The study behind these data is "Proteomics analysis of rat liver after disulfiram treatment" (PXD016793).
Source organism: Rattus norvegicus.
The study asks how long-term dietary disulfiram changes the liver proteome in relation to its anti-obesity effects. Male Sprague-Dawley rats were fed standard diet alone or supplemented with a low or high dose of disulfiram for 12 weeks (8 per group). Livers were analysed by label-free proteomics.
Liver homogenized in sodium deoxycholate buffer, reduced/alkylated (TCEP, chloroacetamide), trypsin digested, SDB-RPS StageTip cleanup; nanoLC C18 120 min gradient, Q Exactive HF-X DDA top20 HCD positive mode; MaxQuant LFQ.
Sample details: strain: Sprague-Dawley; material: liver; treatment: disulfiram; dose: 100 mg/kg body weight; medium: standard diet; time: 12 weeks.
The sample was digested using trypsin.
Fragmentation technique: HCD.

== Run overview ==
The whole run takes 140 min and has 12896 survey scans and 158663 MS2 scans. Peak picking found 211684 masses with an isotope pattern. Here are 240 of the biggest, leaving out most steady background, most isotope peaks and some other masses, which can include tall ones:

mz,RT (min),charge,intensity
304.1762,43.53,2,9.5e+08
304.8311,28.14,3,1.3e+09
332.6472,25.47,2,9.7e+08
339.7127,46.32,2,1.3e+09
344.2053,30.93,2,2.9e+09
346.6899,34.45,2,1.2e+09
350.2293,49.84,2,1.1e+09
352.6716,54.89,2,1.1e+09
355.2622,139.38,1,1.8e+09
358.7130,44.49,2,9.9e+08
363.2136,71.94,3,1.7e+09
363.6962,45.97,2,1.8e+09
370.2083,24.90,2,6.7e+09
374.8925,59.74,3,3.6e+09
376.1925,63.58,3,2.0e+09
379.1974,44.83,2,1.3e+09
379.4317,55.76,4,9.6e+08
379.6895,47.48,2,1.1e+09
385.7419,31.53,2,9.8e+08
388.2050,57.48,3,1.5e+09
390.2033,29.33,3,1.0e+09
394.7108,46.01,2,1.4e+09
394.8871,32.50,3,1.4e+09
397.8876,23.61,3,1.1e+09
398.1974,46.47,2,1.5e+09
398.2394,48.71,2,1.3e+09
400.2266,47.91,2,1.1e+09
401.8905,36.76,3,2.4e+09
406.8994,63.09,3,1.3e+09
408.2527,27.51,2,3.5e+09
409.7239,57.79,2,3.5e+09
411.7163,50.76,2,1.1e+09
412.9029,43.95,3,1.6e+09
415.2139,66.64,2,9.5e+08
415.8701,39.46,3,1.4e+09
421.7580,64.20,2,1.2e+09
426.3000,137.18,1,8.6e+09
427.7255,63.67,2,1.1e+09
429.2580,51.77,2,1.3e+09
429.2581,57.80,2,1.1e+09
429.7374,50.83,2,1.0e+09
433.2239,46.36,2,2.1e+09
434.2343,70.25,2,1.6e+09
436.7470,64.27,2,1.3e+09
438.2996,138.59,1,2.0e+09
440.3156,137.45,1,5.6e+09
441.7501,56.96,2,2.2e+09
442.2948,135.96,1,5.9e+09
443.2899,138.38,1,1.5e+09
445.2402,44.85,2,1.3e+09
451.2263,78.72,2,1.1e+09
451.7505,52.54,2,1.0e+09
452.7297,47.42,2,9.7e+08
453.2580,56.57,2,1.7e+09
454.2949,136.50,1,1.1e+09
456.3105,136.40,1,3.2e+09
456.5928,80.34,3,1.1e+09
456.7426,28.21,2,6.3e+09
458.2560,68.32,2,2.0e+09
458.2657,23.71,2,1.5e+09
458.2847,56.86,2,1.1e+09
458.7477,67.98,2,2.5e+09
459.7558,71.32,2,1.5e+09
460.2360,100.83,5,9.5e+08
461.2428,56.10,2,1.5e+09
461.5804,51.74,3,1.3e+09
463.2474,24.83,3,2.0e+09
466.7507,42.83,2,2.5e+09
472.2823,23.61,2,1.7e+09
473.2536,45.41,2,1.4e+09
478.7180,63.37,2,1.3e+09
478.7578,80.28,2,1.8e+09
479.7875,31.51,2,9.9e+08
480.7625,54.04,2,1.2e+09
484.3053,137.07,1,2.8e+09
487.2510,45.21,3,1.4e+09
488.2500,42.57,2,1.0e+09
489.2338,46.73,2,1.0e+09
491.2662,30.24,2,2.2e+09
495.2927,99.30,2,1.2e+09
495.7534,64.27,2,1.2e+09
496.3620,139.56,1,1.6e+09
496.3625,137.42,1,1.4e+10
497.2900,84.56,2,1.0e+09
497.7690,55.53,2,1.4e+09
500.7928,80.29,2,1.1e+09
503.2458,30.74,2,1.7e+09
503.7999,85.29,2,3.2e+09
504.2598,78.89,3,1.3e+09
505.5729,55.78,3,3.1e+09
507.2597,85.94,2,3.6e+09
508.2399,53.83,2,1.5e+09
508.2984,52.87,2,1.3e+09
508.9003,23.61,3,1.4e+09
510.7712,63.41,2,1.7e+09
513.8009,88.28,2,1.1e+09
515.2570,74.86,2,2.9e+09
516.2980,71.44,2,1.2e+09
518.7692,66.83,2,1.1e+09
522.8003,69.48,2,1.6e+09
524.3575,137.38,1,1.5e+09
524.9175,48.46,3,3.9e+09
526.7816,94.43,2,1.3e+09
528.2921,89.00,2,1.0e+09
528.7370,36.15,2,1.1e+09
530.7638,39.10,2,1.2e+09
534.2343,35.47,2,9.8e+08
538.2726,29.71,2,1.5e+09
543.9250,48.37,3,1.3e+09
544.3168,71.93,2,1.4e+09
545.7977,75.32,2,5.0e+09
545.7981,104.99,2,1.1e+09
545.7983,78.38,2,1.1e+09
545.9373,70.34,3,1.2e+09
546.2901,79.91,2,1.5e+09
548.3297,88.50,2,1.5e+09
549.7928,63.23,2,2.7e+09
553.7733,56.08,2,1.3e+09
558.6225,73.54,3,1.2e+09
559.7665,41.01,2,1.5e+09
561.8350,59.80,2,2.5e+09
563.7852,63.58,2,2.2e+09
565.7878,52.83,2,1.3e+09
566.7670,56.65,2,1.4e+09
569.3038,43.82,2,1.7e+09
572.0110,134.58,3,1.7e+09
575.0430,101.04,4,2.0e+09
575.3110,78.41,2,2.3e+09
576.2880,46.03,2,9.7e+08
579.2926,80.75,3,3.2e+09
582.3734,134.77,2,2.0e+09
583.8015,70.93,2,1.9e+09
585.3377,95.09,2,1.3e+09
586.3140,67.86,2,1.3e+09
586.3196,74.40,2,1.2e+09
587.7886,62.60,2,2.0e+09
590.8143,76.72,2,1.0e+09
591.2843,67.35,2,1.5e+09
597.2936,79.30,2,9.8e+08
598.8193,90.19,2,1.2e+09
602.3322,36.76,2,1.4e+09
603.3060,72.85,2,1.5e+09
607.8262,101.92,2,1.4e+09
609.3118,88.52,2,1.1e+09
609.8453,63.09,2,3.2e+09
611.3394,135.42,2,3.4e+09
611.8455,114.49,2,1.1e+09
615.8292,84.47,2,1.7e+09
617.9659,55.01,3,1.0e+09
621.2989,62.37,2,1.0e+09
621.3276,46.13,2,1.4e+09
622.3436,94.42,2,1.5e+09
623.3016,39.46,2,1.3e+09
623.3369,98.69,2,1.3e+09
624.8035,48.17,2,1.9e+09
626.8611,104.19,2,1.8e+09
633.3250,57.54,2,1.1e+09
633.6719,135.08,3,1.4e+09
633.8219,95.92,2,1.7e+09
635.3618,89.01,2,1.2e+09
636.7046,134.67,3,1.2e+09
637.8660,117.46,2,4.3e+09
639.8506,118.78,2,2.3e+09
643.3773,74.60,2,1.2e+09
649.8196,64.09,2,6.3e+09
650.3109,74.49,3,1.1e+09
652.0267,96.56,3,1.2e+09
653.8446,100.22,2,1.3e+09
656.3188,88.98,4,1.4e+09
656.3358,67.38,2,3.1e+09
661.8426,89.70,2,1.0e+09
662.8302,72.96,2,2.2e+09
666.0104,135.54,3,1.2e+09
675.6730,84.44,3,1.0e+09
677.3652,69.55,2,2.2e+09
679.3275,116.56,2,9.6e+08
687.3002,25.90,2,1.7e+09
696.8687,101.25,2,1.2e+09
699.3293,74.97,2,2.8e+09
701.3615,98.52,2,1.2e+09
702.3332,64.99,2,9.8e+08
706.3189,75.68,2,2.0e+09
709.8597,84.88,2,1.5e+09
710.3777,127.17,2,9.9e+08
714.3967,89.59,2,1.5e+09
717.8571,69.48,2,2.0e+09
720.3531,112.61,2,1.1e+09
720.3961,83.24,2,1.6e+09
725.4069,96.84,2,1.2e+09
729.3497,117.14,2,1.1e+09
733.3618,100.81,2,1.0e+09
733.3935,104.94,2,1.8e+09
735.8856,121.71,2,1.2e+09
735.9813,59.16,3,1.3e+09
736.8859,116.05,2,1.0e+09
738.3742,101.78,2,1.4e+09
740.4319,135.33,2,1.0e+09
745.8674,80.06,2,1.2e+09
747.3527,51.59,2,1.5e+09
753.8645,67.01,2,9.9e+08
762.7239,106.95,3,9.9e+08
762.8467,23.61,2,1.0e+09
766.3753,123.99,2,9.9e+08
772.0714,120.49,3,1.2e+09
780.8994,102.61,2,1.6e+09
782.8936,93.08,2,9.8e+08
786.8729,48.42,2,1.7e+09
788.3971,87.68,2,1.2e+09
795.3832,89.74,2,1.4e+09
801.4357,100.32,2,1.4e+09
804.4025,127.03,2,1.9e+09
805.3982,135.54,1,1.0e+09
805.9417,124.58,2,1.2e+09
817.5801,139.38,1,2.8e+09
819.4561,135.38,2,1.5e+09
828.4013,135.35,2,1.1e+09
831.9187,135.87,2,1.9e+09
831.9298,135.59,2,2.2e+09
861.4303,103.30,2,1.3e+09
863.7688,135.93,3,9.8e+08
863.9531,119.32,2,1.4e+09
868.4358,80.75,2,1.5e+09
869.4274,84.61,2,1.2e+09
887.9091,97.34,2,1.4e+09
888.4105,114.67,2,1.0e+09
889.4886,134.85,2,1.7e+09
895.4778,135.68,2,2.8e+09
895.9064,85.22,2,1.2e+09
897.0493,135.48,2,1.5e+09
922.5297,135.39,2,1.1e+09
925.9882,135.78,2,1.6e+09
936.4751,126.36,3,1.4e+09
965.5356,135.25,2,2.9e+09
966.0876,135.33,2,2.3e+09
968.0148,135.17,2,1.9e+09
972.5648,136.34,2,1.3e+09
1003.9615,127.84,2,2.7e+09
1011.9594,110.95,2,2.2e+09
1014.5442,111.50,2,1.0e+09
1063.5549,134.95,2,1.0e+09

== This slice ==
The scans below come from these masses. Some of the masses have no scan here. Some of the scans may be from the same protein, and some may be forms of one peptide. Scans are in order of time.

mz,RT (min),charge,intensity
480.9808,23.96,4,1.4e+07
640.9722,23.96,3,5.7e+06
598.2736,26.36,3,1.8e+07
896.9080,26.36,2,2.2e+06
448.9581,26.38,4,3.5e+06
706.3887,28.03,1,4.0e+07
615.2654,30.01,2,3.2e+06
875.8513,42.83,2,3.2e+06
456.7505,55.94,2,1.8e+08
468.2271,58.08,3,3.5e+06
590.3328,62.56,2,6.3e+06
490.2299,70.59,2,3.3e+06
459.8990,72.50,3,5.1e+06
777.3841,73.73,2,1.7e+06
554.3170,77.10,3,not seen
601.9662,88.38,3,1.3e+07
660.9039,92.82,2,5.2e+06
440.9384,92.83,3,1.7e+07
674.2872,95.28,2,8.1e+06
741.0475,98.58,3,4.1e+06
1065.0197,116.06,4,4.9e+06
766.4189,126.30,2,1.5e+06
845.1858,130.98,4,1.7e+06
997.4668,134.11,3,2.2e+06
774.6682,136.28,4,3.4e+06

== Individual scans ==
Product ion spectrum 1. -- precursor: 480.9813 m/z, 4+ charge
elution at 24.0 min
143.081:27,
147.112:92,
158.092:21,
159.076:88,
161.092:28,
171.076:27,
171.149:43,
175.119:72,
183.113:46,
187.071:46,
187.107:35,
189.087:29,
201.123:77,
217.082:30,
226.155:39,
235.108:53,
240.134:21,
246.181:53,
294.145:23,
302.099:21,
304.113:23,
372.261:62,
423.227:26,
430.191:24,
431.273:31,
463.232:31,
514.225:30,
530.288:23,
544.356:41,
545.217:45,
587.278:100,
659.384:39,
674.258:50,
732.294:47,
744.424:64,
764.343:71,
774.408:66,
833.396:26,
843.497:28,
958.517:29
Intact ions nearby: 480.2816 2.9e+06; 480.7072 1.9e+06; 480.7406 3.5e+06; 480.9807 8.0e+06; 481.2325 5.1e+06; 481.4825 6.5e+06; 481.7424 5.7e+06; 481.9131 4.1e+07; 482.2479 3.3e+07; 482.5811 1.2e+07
Ions assigned:
147.112 y1
372.261 y3
744.424 y6
843.497 y7
958.517 y8
530.288 y9^2+
430.191 b4
545.217 b5
674.258 b6
304.113 int(STD)
Putative IDs:
#1 DGKEDETSTDVDEKPKK [0.99]
From: Monocarboxylate transporter 1 (Slc16a1, P53987)
Likely interfering peptide: DADDLQKR, 2+, precursor 480.74. Ions: y1 175.119, b2 187.071, b3 302.099, y3 431.273, y4 544.356, y5 659.384, y6 774.408

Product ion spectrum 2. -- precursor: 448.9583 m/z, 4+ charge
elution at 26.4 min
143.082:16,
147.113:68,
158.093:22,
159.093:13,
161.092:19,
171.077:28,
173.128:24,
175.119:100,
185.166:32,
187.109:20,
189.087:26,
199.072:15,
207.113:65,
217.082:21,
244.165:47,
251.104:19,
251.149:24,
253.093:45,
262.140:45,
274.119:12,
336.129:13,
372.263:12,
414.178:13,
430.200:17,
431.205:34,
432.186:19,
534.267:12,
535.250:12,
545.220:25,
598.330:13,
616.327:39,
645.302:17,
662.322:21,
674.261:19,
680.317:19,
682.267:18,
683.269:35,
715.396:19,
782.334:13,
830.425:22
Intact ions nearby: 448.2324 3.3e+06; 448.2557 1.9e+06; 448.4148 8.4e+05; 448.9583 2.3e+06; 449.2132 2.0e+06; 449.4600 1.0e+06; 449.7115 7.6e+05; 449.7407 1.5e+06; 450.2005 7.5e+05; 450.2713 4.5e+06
Relative to scan 1, this peptide measures about 128.09 Da lighter. The peaks in common include that scan's b5, b6 and y1. Shifted by that mass: scan 1's y3 to 244.165 (y2 here), y6 to 616.327 (y5 here), y7 to 715.396 (y6 here), y8 to 830.425 (y7 here).
Ions assigned:
147.113 y1
244.165 y2
372.263 y3
616.327 y5
715.396 y6
830.425 y7
545.220 b5
674.261 b6
Putative IDs:
#1 DGKEDETSTDVDEKPK [0.99]
From: Monocarboxylate transporter 1 (Slc16a1, P53987)

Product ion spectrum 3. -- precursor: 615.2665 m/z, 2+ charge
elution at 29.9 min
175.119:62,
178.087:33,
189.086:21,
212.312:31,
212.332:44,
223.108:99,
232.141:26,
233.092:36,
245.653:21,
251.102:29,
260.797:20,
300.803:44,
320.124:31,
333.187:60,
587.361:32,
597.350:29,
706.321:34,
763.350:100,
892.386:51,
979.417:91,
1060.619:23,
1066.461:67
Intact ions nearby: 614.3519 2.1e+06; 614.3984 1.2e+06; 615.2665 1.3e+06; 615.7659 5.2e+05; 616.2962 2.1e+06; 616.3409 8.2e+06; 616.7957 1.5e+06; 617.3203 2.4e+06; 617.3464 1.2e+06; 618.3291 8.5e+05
Ions assigned:
175.119 y1
232.141 y2
333.187 y3
706.321 y6
763.350 y7
892.386 y8
979.417 y9
1066.461 y10
251.102 b2
233.092 b2-H2O
320.124 b3-H2O
223.108 a2
Putative IDs:
#1 YSSEGNC(cam)VTGR [0.99]
From: UPAR/Ly6 domain-containing protein (Gm9513, A0ABK0LEM8)

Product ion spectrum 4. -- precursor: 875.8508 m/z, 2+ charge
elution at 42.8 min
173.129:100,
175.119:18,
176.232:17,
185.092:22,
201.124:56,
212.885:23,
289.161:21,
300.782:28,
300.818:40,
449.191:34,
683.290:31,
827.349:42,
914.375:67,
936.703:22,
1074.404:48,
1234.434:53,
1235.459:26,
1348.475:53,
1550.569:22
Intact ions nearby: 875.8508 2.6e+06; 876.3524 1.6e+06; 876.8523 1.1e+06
Ions assigned:
175.119 y1
289.161 y2
449.191 y3
683.290 y5
827.349 y7
914.375 y8
1074.404 y9
1234.434 y10
1348.475 y11
1550.569 y13
201.124 b2
173.129 a2
Putative IDs:
#1 TVTTNC(cam)C(cam)SGSSFC(cam)NR [0.99]
From: UPAR/Ly6 domain-containing protein (Gm9513, A0ABK0LEM8)

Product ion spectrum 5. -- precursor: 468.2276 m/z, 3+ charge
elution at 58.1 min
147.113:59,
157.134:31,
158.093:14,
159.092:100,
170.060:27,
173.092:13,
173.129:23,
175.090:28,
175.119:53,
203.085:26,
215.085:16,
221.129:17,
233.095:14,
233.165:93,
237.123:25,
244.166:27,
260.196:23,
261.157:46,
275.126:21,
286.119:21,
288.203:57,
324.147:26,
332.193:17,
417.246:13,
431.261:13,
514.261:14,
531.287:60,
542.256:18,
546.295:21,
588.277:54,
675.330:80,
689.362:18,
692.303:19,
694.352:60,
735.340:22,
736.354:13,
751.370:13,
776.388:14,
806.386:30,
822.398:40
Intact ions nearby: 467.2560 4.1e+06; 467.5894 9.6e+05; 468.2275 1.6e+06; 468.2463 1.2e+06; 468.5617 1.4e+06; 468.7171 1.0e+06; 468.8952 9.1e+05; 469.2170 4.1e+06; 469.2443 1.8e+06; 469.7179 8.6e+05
Ions assigned:
175.119 y1
288.203 y2
417.246 y3
531.287 y4
694.352 y5
324.147 b2
158.093 y1-NH3
514.261 y4-NH3
159.092 imm W
Putative IDs:
#1 WHHTFYNELR [0.99]
From: Actin, cytoplasmic 2 (Actg1, P63259) (or a close relative)

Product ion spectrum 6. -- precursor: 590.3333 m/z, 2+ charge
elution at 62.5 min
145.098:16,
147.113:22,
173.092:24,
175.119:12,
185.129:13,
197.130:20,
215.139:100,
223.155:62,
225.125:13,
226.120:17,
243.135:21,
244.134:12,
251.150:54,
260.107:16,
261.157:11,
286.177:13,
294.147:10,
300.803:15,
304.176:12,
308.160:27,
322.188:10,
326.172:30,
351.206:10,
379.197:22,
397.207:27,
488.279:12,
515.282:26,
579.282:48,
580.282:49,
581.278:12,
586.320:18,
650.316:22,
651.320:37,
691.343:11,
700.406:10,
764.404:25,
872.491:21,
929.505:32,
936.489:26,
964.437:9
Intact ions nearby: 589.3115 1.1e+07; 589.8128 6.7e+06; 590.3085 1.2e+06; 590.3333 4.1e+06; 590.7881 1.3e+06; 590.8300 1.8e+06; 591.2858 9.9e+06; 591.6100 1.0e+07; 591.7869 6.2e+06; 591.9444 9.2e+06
Ions assigned:
147.113 y1
261.157 y2
488.279 y4
929.505 y9
251.150 b2
322.188 b3
304.176 b3-H2O
223.155 a2
Putative IDs:
#1 HLAAALDNLNK [0.90]
From: WASH complex subunit 5 (Washc5, A0A8I6AFP0)

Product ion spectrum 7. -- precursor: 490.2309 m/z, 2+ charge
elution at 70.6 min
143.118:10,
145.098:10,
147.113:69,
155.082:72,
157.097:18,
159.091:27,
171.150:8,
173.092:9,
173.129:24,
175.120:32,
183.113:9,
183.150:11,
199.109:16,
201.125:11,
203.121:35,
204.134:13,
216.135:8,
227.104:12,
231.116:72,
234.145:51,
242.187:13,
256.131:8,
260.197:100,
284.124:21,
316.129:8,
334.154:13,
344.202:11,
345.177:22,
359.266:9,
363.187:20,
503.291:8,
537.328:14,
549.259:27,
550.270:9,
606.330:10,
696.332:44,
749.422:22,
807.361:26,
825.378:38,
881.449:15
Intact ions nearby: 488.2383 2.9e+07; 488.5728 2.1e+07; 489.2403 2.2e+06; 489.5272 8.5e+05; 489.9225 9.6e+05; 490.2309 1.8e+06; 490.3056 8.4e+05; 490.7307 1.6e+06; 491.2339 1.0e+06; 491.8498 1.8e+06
Ions assigned:
147.113 y1
234.145 y2
363.187 y3
696.332 y5
825.378 y6
155.082 b2
284.124 b3
216.135 y2-H2O
345.177 y3-H2O
807.361 y6-H2O
256.131 a3
199.109 int(PE-CO)
227.104 int(PE)
316.129 int(WE)
334.154 int(FW)
159.091 imm W
Putative IDs:
#1 GPEFWESK [0.99]
From: WASH complex subunit 5 (Washc5, A0A8I6AFP0)

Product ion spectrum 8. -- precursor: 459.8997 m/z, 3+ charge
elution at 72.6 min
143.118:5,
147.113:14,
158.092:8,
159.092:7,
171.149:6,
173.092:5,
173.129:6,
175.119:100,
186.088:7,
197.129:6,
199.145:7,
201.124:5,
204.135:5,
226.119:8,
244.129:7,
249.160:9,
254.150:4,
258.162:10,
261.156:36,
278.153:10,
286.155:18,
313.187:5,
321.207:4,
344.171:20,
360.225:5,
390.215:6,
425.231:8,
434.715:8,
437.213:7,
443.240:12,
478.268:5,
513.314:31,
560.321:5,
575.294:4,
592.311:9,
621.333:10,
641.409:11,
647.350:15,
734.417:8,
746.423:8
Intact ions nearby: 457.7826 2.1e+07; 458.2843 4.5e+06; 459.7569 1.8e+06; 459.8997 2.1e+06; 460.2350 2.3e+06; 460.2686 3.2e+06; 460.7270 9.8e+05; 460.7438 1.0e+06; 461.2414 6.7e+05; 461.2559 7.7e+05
Ions assigned:
147.113 y1
278.153 y2
478.268 y4
592.311 y5
437.213 b4
143.118 a2
Putative IDs:
#1 GIHETTFNSIMK [0.90]
From: Actin, cytoplasmic 2 (Actg1, P63259) (or a close relative)
Likely interfering peptide: ATVSGLWGK, 2+, precursor 459.76. Ions: b2 173.092, y2 204.135, y3 390.215, y5 560.321, y6 647.350, y7 746.423

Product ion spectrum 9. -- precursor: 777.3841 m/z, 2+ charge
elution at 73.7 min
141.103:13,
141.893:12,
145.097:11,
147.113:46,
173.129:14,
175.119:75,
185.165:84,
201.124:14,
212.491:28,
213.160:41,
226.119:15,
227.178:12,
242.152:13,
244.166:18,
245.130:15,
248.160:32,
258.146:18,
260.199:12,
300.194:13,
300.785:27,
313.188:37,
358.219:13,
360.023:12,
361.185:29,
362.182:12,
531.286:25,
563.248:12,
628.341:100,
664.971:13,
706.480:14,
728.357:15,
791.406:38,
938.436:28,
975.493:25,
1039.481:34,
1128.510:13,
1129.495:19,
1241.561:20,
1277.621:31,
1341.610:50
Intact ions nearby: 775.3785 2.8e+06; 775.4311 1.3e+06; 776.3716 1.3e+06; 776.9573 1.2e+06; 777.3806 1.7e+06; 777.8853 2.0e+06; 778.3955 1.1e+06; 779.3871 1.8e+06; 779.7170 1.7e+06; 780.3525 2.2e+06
Ions assigned:
175.119 y1
361.185 y3
531.286 y5
628.341 y6
791.406 y7
938.436 y8
1039.481 y9
227.178 b2
975.493 y9-CH4SO
242.152 int(GIA)
258.146 int(LSG)
Putative IDs:
#1 LLSGGSTM(ox)YPGIADR [0.98]
From: a variant or close relative of Actin, cytoplasmic 2 (Actg1, P63259)

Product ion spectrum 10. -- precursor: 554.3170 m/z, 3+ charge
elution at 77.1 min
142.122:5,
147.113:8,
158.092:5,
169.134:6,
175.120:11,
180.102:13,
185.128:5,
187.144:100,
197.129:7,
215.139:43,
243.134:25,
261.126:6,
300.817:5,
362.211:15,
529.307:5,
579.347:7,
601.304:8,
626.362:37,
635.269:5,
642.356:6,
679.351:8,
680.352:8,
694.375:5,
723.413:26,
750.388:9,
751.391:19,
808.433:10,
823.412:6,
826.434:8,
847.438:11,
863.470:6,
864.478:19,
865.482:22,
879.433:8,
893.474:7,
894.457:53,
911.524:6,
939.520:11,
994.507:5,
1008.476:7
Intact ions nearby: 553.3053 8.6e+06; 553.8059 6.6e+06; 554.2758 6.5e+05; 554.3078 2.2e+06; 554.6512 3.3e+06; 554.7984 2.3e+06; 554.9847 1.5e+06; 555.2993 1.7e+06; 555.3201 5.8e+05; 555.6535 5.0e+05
Ions assigned: no ion series assigned
Putative IDs: unassigned

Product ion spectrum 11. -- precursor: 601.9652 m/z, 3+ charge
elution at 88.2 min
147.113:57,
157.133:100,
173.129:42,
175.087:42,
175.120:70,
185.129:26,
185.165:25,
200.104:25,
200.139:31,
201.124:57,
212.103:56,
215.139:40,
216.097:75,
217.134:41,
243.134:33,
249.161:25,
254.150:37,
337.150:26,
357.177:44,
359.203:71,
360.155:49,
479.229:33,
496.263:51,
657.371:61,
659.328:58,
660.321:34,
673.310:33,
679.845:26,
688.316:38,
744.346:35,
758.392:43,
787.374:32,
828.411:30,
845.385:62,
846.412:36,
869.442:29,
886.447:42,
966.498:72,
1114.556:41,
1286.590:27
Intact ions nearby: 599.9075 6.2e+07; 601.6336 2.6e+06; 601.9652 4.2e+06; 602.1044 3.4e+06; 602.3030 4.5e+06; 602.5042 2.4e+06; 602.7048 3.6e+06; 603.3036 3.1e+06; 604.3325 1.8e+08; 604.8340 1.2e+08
Ions assigned:
175.120 y1
657.371 y6
869.442 y8
966.498 y9
200.104 b2
Putative IDs:
#1 AQDGVVHMPPDPLGNTR [0.90]
From: Similar to human chromosome 2 open reading frame 72 (C9h2orf72, D4A6R4)
Likely interfering peptide: TNTQPFDLQVYHPSR, 3+, precursor 601.63. Ions: b2 216.097, y3 359.203, y4 496.263, y5 659.328, y6 758.392

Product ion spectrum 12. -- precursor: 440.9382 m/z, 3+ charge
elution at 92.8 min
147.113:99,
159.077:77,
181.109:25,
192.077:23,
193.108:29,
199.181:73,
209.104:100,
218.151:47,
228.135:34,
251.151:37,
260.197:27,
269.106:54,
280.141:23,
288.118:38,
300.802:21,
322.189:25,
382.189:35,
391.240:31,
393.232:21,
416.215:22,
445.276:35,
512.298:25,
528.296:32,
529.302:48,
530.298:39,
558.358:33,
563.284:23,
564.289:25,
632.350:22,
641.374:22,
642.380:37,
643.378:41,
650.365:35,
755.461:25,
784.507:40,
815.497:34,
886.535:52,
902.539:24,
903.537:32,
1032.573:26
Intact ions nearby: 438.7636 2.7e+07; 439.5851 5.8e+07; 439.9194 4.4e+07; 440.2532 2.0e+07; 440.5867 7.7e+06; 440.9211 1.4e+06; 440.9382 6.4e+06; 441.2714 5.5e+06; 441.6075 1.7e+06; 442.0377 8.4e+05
Ions assigned:
147.113 y1
218.151 y2
445.276 y4
558.358 y5
815.497 y8
886.535 y9
512.298 y10^2+
650.365 b7
632.350 b7-H2O
199.181 a2
280.141 int(AHA)
322.189 int(IAH)
Putative IDs:
#1 LIAHAGSLLNLAK [0.99]
From: Nucleolar protein 58 (Nop58, Q9QZ86)

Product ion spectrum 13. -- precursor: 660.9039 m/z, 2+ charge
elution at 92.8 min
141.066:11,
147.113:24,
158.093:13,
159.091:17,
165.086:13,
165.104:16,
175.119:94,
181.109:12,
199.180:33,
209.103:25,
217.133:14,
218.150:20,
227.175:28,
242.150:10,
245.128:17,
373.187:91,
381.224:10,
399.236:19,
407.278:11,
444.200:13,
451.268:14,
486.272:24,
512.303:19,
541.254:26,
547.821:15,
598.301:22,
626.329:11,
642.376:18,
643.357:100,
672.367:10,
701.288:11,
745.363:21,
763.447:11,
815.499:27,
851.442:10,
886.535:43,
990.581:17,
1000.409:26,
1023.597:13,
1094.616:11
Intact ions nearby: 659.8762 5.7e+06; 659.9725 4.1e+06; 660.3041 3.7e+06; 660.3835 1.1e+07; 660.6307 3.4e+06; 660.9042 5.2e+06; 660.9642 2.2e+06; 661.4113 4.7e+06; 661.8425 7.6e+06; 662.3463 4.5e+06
Same neutral mass as scan 12, at another charge and at about the same time. Recurring here: that scan's y1, y2, y8, y9 and y10^2+.
Ions assigned:
147.113 y1
218.150 y2
815.499 y8
886.535 y9
1023.597 y10
512.303 y10^2+
547.821 y11^2+
227.175 b2
763.447 b8
990.581 b10
199.180 a2
Putative IDs:
#1 LIAHAGSLLNLAK [0.99]
From: Nucleolar protein 58 (Nop58, Q9QZ86)

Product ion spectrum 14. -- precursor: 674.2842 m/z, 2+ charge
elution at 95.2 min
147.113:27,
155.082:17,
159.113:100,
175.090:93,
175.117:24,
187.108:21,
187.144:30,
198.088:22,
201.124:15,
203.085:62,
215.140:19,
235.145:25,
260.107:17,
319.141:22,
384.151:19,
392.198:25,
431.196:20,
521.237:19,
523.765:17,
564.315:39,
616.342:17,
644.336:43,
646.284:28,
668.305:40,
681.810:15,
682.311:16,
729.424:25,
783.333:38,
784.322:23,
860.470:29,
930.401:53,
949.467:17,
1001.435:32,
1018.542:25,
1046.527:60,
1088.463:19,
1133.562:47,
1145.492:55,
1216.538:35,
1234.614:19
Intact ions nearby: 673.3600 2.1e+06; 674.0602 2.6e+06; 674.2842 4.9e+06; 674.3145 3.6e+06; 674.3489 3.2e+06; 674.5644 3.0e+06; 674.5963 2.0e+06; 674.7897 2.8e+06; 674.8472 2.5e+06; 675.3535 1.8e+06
Ions assigned:
147.113 y1
392.198 y3
521.237 y4
668.305 y5
783.333 y6
930.401 y7
1001.435 y8
1088.463 y9
1145.492 y10
1216.538 y11
203.085 b2
260.107 b3
175.090 a2
Putative IDs:
#1 MAGSAFDFENMK [0.90]
From: Rab GDP dissociation inhibitor alpha (Gdi1, P50398)

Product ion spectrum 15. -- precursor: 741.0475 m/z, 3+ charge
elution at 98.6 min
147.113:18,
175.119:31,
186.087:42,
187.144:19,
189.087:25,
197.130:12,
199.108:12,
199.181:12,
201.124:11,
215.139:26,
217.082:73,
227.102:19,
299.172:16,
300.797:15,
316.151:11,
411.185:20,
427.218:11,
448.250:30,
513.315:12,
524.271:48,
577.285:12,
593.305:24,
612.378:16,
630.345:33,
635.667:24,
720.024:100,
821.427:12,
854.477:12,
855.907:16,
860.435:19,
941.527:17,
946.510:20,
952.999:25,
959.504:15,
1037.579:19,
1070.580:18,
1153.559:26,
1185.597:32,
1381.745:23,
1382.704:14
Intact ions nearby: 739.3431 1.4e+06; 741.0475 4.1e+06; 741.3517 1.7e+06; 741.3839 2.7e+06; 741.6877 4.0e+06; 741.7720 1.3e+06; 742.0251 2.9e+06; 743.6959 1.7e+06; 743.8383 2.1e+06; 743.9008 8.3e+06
Ions assigned:
147.113 y1
630.345 y5
860.435 y7
959.504 y8
1185.597 y10
593.305 y10^2+
952.999 y17^2+
635.667 y17^3+
217.082 b2
316.151 b3
189.087 a2
411.185 int(PPTD)
427.218 int(PTDI)
524.271 int(PPTDI)
Putative IDs:
#1 SEVPPTDIPVPEVTEPKEEK at M+1 [0.90]
From: Glucosidase 2 subunit beta (Prkcsh, F7EM53)

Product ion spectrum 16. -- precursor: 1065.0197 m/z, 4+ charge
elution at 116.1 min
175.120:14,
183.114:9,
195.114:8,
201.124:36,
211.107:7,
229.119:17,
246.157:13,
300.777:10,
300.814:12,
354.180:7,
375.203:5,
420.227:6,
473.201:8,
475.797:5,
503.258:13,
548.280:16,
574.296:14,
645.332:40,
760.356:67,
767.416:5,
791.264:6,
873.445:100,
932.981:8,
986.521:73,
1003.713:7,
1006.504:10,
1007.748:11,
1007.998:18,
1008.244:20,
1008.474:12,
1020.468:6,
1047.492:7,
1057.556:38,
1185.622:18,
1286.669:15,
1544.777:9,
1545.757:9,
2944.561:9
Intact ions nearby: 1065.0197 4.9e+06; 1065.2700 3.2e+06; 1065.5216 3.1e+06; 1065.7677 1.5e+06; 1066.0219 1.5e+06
Ions assigned:
175.120 y1
246.157 y2
375.203 y3
503.258 y4
574.296 y5
645.332 y6
760.356 y7
1057.556 y10
1185.622 y11
1286.669 y12
1544.777 y14
229.119 b2
873.445 b8
986.521 b9
211.107 b2-H2O
201.124 a2
195.114 int(PP)
354.180 int(PQQ)
420.227 int(PPPQ)
473.201 int(PPYD)
548.280 int(PPPQQ)
Putative IDs:
#1 EVPPPQQPLRPPSPAEDEKM(ox)PPYDEETQAIIDAAQEAR at M+1 [0.50]
#2 other [0.50]
From: Glucosidase 2 subunit beta (Prkcsh, F7EM53), if the peptide is right

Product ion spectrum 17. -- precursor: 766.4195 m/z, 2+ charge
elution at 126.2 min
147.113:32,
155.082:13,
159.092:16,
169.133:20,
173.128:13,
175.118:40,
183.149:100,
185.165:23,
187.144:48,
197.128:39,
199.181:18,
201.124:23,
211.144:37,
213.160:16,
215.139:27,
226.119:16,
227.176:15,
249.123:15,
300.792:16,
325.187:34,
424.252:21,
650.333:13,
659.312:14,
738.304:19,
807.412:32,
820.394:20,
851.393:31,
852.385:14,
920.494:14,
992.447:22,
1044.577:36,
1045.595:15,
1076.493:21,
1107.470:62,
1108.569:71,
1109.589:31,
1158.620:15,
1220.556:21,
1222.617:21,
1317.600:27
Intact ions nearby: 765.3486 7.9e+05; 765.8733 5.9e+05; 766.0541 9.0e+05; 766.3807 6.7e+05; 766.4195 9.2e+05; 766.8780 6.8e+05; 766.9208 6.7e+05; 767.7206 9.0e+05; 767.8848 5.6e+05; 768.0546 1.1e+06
Ions assigned:
175.118 y1
650.333 y6
1108.569 y10
1222.617 y11
197.128 b2
424.252 b4
1044.577 y10-CH4SO
1158.620 y11-CH4SO
169.133 a2
325.187 int(PIN)
Putative IDs:
#1 VPINPTFISM(ox)AIGR [0.90]
From: WASH complex subunit 5 (Washc5, A0A8I6AFP0)

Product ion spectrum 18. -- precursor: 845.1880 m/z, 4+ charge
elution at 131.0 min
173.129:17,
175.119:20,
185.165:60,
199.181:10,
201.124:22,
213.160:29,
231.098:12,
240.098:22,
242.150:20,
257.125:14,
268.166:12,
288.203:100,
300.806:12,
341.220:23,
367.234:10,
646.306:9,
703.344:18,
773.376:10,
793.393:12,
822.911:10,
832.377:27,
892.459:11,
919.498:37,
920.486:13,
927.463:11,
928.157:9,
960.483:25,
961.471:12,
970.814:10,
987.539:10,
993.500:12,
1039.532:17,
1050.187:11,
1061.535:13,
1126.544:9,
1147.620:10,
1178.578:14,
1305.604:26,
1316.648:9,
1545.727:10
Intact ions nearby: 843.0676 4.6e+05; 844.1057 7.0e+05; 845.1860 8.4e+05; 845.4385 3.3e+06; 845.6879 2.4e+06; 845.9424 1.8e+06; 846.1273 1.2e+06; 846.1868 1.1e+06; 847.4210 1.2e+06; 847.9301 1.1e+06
Ions assigned:
175.119 y1
288.203 y2
646.306 y5
703.344 y6
832.377 y7
960.483 y8
1316.648 y11
1545.727 y14
773.376 y14^2+
822.911 y15^2+
1061.535 y19^2+
927.463 y25^3+
213.160 b2
341.220 b3
892.459 b24^3+
920.486 y17-NH3^2+
1126.544 b10-NH3
185.165 a2
173.129 int(SI-CO)
201.124 int(SI)
231.098 int(ET)
242.150 int(LQ)
257.125 int(QQ)
Putative IDs:
#1 VLQQETEIDSIHQLVVGATENIKEGNEDIR [0.90]
From: Syntaxin-18 (Stx18, Q68FW4)

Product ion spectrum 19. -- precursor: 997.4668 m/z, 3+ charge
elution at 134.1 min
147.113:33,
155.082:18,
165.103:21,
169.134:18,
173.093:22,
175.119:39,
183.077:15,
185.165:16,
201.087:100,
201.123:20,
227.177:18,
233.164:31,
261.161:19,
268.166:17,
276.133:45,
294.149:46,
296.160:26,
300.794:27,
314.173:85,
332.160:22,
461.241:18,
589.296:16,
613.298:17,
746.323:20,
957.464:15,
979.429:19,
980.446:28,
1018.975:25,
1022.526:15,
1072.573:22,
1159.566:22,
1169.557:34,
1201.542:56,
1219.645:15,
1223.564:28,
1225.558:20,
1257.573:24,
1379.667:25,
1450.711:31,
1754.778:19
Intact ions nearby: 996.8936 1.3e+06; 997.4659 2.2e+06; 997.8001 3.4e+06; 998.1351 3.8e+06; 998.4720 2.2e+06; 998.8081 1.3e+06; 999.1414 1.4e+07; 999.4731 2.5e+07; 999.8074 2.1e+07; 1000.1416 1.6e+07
Ions assigned:
147.113 y1
294.149 y2
957.464 y8
1223.564 y10
979.429 y17^2+
1201.542 y21^2+
201.087 b2
314.173 b3
461.241 b4
589.296 b5
1159.566 y10-CH4SO
183.077 b2-H2O
296.160 b3-H2O
173.093 a2
201.123 int(SI)
233.164 int(LF-CO)
261.161 int(LF)
276.133 int(FQ)
332.160 int(PSF)
Putative IDs:
#1 EALFQPSFLGMESC(cam)GIHETTFNSIM(ox)K [0.90]
From: Actin, cytoplasmic 2 (Actg1, P63259) (or a close relative)

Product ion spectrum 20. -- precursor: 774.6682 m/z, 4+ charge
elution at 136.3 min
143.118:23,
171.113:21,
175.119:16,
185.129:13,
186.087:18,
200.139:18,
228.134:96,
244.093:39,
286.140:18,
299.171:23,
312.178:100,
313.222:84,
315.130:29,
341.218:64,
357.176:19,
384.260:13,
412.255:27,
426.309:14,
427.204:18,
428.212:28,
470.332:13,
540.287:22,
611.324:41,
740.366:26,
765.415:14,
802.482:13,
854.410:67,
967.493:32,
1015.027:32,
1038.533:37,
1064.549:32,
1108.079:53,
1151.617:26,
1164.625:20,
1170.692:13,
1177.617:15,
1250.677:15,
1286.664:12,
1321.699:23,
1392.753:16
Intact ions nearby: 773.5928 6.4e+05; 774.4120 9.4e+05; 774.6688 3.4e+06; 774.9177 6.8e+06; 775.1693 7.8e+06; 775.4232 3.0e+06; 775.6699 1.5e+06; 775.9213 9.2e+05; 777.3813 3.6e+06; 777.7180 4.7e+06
Ions assigned:
175.119 y1
312.178 y2
427.204 y3
540.287 y4
611.324 y5
740.366 y6
854.410 y7
967.493 y8
1038.533 y9
1151.617 y10
1250.677 y11
1392.753 y13
765.415 y14^2+
1015.027 y19^2+
1064.549 y20^2+
1108.079 y21^2+
1164.625 y22^2+
171.113 b2
228.134 b3
341.218 b4
143.118 a2
200.139 a3
313.222 a4
185.129 int(LA)
186.087 int(AN)
244.093 int(NE)
299.171 int(LAN)
315.130 int(ANE)
357.176 int(NEL)
412.255 int(ILAN)
428.212 int(LANE)
Putative IDs:
#1 IGGILANELSVDEAALHAAVIAINEAIDHR [0.99]
From: IQ motif containing GTPase activating protein 1 (Iqgap1, A0A8I6AJK7)

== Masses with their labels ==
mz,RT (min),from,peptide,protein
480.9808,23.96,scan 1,DGKEDETSTDVDEKPKK,Slc16a1
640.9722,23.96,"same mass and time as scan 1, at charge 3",DGKEDETSTDVDEKPKK,Slc16a1
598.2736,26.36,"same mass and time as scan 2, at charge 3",DGKEDETSTDVDEKPK,Slc16a1
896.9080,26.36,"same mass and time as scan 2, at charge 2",DGKEDETSTDVDEKPK,Slc16a1
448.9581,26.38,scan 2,DGKEDETSTDVDEKPK,Slc16a1
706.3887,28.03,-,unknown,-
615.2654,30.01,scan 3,YSSEGNC(cam)VTGR,UPAR/Ly6 domain-containing protein (A0ABK0LEM8)
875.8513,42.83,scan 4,TVTTNC(cam)C(cam)SGSSFC(cam)NR,UPAR/Ly6 domain-containing protein (A0ABK0LEM8)
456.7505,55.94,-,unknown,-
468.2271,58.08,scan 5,WHHTFYNELR,Actg1 (or a close relative)
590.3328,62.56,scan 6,HLAAALDNLNK,Washc5
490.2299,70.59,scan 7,GPEFWESK,Washc5
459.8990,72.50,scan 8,GIHETTFNSIMK,Actg1 (or a close relative)
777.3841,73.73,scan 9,LLSGGSTM(ox)YPGIADR,a variant or close relative of Actg1
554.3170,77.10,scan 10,unknown,-
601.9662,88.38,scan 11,AQDGVVHMPPDPLGNTR,C9h2orf72
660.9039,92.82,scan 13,LIAHAGSLLNLAK,Nop58
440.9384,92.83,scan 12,LIAHAGSLLNLAK,Nop58
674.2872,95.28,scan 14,MAGSAFDFENMK,Gdi1
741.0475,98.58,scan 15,SEVPPTDIPVPEVTEPKEEK at M+1,Prkcsh
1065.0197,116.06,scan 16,EVPPPQQPLRPPSPAEDEKM(ox)PPYDEETQAIIDAAQEAR at M+1 (only a guess),"Prkcsh, if the peptide is right"
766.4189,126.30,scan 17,VPINPTFISM(ox)AIGR,Washc5
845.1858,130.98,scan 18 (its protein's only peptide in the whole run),VLQQETEIDSIHQLVVGATENIKEGNEDIR,Stx18 (rests on one peptide)
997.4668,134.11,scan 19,EALFQPSFLGMESC(cam)GIHETTFNSIM(ox)K,Actg1 (or a close relative)
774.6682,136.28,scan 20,IGGILANELSVDEAALHAAVIAINEAIDHR,Iqgap1

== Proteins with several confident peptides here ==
- Scans 1 and 2: 2 peptides of Monocarboxylate transporter 1 (Slc16a1, P53987). These scans cover residues 453-469 of its 494 residues.
- Scans 3 and 4: 2 peptides of UPAR/Ly6 domain-containing protein (Gm9513, A0ABK0LEM8). These scans cover residues 30-40 and 83-97 of its 100 residues.
- Scans 5, 8, 9 and 19: 4 peptides of Actin, cytoplasmic 2 (Actg1, P63259) or of its close relatives.
- Scans 6, 7 and 17: 3 peptides of WASH complex subunit 5 (Washc5, A0A8I6AFP0). These scans cover residues 63-70, 215-228 and 975-985 of its 1161 residues.